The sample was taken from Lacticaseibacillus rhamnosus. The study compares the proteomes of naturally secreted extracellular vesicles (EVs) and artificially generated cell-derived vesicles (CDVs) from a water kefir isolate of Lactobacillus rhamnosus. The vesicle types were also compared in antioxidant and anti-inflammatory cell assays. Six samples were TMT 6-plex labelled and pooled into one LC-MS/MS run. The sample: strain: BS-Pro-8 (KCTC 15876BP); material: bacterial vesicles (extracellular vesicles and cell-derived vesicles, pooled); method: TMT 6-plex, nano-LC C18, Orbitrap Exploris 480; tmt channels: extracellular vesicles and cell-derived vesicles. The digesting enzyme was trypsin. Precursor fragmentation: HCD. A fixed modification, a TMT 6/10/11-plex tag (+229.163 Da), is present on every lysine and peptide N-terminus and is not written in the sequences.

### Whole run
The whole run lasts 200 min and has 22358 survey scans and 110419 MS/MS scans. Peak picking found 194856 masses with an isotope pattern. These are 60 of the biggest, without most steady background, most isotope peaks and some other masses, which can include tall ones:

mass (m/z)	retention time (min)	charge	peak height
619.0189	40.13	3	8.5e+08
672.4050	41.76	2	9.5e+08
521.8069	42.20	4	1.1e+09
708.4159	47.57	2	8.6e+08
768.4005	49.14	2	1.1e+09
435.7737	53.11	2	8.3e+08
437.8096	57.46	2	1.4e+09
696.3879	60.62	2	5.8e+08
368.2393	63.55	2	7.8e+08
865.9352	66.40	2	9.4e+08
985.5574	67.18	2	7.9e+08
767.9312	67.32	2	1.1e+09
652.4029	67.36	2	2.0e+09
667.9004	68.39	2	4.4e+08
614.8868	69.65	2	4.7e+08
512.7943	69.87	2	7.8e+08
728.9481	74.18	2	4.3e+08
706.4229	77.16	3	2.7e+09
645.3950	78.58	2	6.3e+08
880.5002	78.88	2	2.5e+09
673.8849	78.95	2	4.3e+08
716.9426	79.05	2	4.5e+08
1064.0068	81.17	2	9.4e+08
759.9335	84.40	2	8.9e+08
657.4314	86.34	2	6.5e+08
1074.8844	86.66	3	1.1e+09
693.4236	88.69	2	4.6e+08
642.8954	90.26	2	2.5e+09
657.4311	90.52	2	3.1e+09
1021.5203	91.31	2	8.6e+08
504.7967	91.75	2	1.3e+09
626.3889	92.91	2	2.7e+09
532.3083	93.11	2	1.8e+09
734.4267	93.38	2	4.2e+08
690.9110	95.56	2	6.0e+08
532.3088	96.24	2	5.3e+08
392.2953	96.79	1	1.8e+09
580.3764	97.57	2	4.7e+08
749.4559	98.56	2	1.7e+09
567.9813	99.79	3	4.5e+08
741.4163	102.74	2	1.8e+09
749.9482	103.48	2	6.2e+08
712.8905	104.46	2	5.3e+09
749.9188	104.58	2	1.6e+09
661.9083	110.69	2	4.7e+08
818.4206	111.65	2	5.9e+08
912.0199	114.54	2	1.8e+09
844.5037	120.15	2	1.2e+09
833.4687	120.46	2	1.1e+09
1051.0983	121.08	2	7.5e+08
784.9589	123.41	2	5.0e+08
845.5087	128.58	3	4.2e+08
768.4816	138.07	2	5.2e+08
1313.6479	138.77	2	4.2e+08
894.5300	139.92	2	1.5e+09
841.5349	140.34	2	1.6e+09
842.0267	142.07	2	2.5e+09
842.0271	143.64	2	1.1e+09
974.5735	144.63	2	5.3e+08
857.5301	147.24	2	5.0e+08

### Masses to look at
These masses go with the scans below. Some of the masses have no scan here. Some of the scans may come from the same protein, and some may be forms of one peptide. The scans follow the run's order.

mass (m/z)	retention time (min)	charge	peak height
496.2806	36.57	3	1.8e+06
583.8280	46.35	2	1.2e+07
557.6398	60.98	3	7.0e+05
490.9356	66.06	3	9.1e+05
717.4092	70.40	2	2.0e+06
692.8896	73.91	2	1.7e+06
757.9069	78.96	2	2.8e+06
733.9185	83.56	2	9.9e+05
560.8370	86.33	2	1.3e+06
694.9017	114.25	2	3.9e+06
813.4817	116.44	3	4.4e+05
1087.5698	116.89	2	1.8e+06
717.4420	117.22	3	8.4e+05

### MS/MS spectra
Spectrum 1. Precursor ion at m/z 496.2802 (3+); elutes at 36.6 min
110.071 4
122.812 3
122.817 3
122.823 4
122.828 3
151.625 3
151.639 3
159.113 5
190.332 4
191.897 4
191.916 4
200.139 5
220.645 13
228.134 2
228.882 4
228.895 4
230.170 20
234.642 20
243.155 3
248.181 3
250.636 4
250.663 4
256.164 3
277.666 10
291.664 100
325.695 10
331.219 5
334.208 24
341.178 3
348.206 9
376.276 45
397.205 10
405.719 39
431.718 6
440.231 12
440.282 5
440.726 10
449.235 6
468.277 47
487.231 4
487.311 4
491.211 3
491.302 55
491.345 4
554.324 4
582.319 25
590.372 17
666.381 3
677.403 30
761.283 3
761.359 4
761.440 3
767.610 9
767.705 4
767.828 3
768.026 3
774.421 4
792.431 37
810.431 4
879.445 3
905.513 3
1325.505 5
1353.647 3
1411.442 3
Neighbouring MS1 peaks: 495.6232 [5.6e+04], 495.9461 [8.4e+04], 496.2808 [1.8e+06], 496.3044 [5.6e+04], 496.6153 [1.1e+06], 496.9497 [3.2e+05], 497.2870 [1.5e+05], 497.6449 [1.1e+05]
Potential peptides: {"THNIDSVDK": "confident, 99%"}
Assigned peaks:
b3++: 291.66
y2: 491.30
b2: 468.28
y1: 376.28
b5++: 405.72
y5: 792.43
y4: 677.40
b3: 582.32
tag ion: 230.17
b2++: 234.64
y3: 590.37
b6-H2O++: 440.23
b5-NH3++: 397.21
b6-NH3++: 440.73
b4++: 348.21
b6++: 449.24
b1: 331.22
int(NI-CO): 200.14
a2: 440.28
H immonium: 110.07
a3: 554.32
y5-H2O: 774.42
b5: 810.43
y6: 905.51
b6-H2O: 879.45
int(NI): 228.13

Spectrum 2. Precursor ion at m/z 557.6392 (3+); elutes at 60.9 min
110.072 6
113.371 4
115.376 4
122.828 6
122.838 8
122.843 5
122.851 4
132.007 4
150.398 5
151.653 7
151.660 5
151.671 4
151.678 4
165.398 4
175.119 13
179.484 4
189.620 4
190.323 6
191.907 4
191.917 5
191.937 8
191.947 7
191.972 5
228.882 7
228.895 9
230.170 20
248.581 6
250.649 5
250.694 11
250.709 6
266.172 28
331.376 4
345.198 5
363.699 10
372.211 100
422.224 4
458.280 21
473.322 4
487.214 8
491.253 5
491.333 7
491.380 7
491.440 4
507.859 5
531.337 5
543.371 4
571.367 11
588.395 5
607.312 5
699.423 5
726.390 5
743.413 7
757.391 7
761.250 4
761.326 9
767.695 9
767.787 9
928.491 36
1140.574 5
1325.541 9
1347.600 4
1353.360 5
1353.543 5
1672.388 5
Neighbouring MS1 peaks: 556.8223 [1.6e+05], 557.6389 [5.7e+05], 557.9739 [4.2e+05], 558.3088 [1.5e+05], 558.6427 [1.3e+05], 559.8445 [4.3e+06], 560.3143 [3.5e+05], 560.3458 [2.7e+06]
Potential peptides: {"LDLQNDPDTVRR": "confident, 99%"}
Assigned peaks:
y6++: 372.21
b6: 928.49
y4++: 266.17
b2: 458.28
tag ion: 230.17
y1: 175.12
b3: 571.37
y6-NH3++: 363.70
y6: 743.41
b8: 1140.57
b4: 699.42
y6-NH3: 726.39
y10++: 607.31
y4: 531.34
a3: 543.37

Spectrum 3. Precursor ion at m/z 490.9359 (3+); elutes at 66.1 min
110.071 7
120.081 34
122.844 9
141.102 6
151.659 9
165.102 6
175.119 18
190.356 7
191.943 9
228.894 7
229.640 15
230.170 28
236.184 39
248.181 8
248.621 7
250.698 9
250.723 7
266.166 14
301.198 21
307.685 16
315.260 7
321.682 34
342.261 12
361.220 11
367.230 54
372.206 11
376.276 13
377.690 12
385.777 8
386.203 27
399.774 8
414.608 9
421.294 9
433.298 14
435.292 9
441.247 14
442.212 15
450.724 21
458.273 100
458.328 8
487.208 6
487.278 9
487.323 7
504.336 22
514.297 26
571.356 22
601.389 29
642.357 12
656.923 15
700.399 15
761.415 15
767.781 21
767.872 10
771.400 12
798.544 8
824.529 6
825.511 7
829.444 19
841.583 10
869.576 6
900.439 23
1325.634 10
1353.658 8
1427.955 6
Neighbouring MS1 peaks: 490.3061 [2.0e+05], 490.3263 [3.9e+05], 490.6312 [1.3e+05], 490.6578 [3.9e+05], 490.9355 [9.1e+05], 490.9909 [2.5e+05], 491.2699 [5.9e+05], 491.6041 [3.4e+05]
Potential peptides: {"HFQEEIPSVR": "confident, 99%"}
Assigned peaks:
y4: 458.27
b1: 367.23
b3++: 321.68
F immonium: 120.08
tag ion: 230.17
b4++: 386.20
b2: 514.30
b5: 900.44
y5: 571.36
b5++: 450.72
y7: 829.44
y1: 175.12
y4++: 229.64
y6: 700.40
b5-NH3++: 442.21
y4-NH3: 441.25
b3: 642.36
b4: 771.40
b4-NH3++: 377.69
y3: 361.22
H immonium: 110.07

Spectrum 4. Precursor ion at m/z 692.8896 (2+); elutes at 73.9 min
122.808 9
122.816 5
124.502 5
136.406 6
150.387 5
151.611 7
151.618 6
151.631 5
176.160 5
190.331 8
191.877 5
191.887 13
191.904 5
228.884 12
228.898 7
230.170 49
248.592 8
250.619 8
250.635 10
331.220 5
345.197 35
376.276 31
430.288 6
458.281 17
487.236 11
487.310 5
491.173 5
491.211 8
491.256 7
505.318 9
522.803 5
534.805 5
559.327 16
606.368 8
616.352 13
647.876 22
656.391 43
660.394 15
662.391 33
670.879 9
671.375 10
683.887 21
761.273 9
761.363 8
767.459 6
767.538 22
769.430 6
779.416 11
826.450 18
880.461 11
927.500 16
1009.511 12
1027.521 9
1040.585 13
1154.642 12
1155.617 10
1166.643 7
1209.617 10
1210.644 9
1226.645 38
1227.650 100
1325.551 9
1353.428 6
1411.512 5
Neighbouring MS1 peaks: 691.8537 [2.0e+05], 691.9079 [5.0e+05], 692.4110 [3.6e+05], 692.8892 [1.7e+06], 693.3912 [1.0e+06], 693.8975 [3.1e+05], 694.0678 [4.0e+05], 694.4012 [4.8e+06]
Potential peptides: {"DLTGYTEK": "confident, 99%"}
Assigned peaks:
tag ion: 230.17
b1: 345.20
y1: 376.28
precursor-H2O++: 683.89
y5: 826.45
b2: 458.28
y6: 927.50
b3: 559.33
y7: 1040.59
b4: 616.35
b7: 1009.51
b5: 779.42
b6: 880.46
y2: 505.32
y3: 606.37
y4: 769.43
a2: 430.29
y2-H2O: 487.31

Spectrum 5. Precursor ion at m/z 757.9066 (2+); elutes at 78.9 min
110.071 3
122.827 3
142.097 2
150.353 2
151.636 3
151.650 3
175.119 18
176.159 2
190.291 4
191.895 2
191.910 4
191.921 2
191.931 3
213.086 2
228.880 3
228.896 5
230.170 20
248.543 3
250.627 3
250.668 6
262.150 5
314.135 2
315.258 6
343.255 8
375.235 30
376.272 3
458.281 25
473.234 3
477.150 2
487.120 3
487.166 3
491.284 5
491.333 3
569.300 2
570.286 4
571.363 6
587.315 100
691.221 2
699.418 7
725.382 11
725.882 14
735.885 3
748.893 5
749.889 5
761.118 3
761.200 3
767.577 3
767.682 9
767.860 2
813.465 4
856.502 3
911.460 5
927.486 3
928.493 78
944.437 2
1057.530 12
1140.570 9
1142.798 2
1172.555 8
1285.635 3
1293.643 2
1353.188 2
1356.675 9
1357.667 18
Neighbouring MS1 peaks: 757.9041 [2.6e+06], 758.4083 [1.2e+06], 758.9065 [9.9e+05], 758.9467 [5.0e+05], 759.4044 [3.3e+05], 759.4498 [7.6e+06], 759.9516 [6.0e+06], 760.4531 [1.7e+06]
Against scan 2, this peptide measures about 156.10 Da lighter. The peaks in common include that scan's b2, b3, b4, b6, b8 and y1. Moved by the same mass: scan 2's y4 to 375.24 (y3 here), y6 to 587.32 (y5 here).
Potential peptides: {"LDLQNDPDTVR": "confident, 99%"}
Assigned peaks:
y5: 587.32
b6: 928.49
y3: 375.24
b2: 458.28
tag ion: 230.17
y1: 175.12
y9: 1057.53
b8: 1140.57
b1: 343.26
y10: 1172.56
b4: 699.42
b3: 571.36
a1: 315.26
b6-NH3: 911.46
precursor-H2O++: 748.89
y5-NH3: 570.29
b5: 813.47
y4-NH3: 473.23
int(PDT): 314.14
y8: 944.44
y5-H2O: 569.30
int(DP): 213.09

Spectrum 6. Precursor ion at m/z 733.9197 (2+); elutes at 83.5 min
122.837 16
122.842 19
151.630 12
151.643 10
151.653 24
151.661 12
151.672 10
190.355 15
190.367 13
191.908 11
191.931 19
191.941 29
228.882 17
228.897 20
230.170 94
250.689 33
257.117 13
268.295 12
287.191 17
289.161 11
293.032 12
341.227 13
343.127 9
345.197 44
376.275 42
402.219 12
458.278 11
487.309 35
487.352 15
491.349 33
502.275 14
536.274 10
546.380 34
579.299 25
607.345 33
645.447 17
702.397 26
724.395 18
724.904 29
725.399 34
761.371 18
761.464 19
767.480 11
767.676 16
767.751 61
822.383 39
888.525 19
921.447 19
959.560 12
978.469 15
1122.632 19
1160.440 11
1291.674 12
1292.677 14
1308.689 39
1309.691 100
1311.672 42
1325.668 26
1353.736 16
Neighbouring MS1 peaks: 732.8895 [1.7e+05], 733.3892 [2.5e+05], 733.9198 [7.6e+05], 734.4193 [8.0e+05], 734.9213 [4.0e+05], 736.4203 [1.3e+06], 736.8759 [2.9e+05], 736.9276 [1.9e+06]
Potential peptides: {"DYANEVGLK": "confident, 99%"}
Assigned peaks:
tag ion: 230.17
b1: 345.20
y1: 376.28
b5: 822.38
precursor-NH3++: 725.40
y3: 546.38
precursor-H2O++: 724.90
b3: 579.30
b6: 921.45
y6: 888.53
y8: 1122.63
y4: 645.45
b7: 978.47
y7: 959.56

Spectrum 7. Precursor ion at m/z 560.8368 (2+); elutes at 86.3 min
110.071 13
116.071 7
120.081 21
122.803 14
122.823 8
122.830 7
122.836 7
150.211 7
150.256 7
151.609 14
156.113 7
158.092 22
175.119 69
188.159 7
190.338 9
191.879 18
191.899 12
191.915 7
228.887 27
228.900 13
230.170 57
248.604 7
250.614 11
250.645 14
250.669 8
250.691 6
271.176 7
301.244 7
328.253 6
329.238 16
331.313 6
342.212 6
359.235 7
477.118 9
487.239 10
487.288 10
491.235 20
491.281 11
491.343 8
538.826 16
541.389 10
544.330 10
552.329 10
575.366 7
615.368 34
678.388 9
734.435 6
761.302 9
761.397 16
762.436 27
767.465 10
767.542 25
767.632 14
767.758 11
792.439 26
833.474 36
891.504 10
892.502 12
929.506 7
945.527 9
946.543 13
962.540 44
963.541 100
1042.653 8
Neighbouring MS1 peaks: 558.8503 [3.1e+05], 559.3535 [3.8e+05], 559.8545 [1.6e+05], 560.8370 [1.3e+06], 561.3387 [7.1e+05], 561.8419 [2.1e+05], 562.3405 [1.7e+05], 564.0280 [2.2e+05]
Potential peptides: {"VNTAFALR": "confident, 99%"}
Assigned peaks:
y1: 175.12
tag ion: 230.17
b6: 833.47
b4: 615.37
b5: 762.44
y7: 792.44
y1-NH3: 158.09
F immonium: 120.08
b1: 329.24
b7: 946.54
b3: 544.33
precursor-NH3++: 552.33
y6: 678.39
a1: 301.24
y3: 359.24
y2-NH3: 271.18
y3-NH3: 342.21

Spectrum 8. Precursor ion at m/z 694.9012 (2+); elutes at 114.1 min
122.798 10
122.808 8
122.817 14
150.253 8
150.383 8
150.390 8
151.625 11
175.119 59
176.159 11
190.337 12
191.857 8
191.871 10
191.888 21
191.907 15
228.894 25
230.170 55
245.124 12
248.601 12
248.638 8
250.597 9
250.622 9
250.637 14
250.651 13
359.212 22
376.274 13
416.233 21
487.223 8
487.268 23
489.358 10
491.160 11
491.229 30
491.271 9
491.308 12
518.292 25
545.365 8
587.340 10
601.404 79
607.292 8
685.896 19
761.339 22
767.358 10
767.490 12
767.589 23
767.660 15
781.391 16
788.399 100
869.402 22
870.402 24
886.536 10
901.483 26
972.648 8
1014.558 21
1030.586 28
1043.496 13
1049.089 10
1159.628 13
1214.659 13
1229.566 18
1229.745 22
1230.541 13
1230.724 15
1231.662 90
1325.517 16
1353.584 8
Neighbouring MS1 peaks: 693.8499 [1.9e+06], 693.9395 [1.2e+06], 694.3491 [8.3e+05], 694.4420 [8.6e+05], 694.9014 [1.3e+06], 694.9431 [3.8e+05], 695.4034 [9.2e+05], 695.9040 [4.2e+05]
Potential peptides: {"EGSAVDLILSR": "confident, 99%"}
Assigned peaks:
b6: 788.40
y5: 601.40
y1: 175.12
tag ion: 230.17
y10: 1030.59
b7: 901.48
b1: 359.21
b2: 416.23
b8: 1014.56
precursor-H2O++: 685.90
y2-NH3: 245.12
y8: 886.54

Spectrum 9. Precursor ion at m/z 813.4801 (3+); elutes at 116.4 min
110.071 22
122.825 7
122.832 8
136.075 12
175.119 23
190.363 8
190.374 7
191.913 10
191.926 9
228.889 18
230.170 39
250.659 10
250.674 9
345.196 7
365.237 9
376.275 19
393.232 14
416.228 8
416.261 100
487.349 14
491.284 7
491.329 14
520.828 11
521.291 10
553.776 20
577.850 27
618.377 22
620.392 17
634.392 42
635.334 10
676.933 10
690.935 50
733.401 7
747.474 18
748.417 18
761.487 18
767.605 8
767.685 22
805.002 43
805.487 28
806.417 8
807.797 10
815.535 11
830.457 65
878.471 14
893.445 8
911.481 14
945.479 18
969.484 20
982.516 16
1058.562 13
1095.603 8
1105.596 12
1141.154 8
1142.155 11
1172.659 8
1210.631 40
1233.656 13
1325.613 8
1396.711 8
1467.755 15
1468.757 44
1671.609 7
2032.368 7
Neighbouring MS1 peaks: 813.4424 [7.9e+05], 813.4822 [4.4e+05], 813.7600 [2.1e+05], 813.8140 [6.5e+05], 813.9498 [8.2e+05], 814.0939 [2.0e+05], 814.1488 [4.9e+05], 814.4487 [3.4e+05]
Potential peptides: {"DLKPQNILIDPDGNAK": "confident, 99%"}
Assigned peaks:
y6: 830.46
b8++: 690.94
b10++: 805.00
b7++: 634.39
tag ion: 230.17
b6++: 577.85
y4: 618.38
y1: 376.28
y7: 945.48
b9++: 747.47
y8: 1058.56
b3: 815.54
b5++: 520.83
precursor-NH3+++: 807.80
y5: 733.40
b1: 345.20
Probably mixed in: YQNLYALDAGLR, 2+, precursor 813.45. Ions: y1 175.12, y4 416.26, b2 521.29, b3 635.33, b4 748.42, y8 878.47, b5 911.48, b6 982.52, b7 1095.60, y10 1105.60, b8 1210.63, y11 1233.66

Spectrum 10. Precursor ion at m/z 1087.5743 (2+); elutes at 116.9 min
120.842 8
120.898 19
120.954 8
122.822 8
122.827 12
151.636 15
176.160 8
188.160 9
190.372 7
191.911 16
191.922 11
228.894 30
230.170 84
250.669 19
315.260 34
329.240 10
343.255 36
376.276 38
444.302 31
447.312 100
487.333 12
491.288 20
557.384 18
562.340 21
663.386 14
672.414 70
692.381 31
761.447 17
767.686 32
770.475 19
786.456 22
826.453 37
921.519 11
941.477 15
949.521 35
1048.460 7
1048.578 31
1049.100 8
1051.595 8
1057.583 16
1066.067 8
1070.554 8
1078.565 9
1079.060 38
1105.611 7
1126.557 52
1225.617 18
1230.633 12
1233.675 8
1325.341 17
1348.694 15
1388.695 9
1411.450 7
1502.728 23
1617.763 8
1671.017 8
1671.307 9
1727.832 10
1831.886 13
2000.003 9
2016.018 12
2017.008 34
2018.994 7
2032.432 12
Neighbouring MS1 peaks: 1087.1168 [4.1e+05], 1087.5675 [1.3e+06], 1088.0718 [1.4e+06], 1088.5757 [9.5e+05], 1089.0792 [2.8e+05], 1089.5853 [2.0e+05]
Potential peptides: {"ITLDNYVGQDYTDAK": "confident, 99%"}
Assigned peaks:
y2: 447.31
tag ion: 230.17
b4: 672.41
y8: 1126.56
y1: 376.28
precursor-NH3++: 1079.06
y5: 826.45
b1: 343.26
b6: 949.52
a1: 315.26
b2: 444.30
b7: 1048.58
y11: 1502.73
b5: 786.46
y3: 562.34
y9: 1225.62
b3: 557.38
b10: 1348.69
y6: 941.48
y4: 663.39
y14: 1831.89
a6: 921.52
b13: 1727.83
precursor-H2O++: 1078.57
y10: 1388.70
y12: 1617.76
b9: 1233.68
b8: 1105.61

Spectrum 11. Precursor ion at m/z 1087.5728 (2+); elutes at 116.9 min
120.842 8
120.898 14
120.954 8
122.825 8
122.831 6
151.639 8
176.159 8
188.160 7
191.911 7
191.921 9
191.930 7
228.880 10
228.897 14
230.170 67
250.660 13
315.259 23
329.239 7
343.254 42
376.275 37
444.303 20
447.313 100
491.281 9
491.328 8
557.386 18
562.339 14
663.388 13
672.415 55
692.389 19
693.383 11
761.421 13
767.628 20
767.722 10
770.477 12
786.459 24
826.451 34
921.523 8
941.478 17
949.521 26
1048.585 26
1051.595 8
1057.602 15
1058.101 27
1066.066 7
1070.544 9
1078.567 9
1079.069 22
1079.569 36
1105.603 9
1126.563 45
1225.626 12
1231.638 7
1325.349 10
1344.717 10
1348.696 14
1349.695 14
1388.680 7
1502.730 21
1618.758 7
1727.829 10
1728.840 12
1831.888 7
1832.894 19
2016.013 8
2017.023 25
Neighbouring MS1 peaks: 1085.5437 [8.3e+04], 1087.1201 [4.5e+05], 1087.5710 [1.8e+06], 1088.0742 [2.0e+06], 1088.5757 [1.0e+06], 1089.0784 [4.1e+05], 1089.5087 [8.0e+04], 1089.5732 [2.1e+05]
The same precursor as scan 10 and at about the same time. The peaks in common include scan 10's y4, y5, y6, y8, y9, y10, y11 and y14.
Potential peptides: {"ITLDNYVGQDYTDAK": "confident, 99%"}
Assigned peaks:
y2: 447.31
tag ion: 230.17
b4: 672.42
y8: 1126.56
b1: 343.25
y1: 376.28
precursor-NH3++ iso1: 1079.57
y5: 826.45
b6: 949.52
b7: 1048.59
b5: 786.46
a1: 315.26
precursor-NH3++: 1079.07
y11: 1502.73
b2: 444.30
b3: 557.39
y6: 941.48
b10 iso1: 1349.70
b10: 1348.70
y3: 562.34
y4: 663.39
y9: 1225.63
b13 iso1: 1728.84
b13: 1727.83
b8: 1105.60
precursor-H2O++: 1078.57
a6: 921.52
y10: 1388.68
y14: 1831.89

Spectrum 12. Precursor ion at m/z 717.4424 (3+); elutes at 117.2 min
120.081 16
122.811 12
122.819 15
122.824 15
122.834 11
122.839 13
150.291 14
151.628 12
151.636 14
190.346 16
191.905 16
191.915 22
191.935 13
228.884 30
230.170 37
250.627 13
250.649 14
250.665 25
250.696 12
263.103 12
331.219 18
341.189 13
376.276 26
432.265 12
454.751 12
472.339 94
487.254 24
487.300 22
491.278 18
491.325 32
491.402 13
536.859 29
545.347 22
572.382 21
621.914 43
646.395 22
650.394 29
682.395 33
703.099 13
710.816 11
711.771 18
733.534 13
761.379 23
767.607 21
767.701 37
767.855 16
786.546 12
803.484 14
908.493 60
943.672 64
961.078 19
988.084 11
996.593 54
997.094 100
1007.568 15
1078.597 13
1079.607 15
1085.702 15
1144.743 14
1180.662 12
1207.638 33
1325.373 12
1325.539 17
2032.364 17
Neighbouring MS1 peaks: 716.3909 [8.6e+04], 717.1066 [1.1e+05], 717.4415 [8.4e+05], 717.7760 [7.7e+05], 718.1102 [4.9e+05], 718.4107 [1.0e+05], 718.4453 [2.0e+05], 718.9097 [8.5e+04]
Potential peptides: {"TTITFDVAEPIKK": "confident, 99%"}
Assigned peaks:
y4++: 472.34
y4: 943.67
b6: 908.49
y7++: 621.91
tag ion: 230.17
b9: 1207.64
y5++: 536.86
y1: 376.28
b3: 545.35
b4: 646.40
y6++: 572.38
b1: 331.22
precursor-NH3+++: 711.77
F immonium: 120.08
b7: 1007.57
b8 iso1: 1079.61
y10++: 803.48
b8: 1078.60
y2: 733.53
b2: 432.27

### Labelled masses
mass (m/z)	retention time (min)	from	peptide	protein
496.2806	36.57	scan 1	THNIDSVDK	pknB
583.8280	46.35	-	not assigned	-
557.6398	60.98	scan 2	LDLQNDPDTVRR	pknB
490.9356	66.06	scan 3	HFQEEIPSVR	pknB
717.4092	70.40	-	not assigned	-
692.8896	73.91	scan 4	DLTGYTEK	pknB
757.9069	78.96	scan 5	LDLQNDPDTVR	pknB
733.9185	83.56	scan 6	DYANEVGLK	pknB
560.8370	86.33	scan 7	VNTAFALR	pknB
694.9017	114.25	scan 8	EGSAVDLILSR	pknB
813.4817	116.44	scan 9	DLKPQNILIDPDGNAK	pknB
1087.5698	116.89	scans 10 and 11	ITLDNYVGQDYTDAK	pknB
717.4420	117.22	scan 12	TTITFDVAEPIKK	pknB

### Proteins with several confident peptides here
- Scans 1, 2, 3, 4, 5, 6, 7, 8, 9, 10, 11 and 12: 11 peptides of non-specific serine/threonine protein kinase (pknB, A0AB74ICF5). These scans cover residues 45-56, 135-150, 223-232, 413-423, 428-442, 483-511, 515-523 and 617-625 of its 666 residues.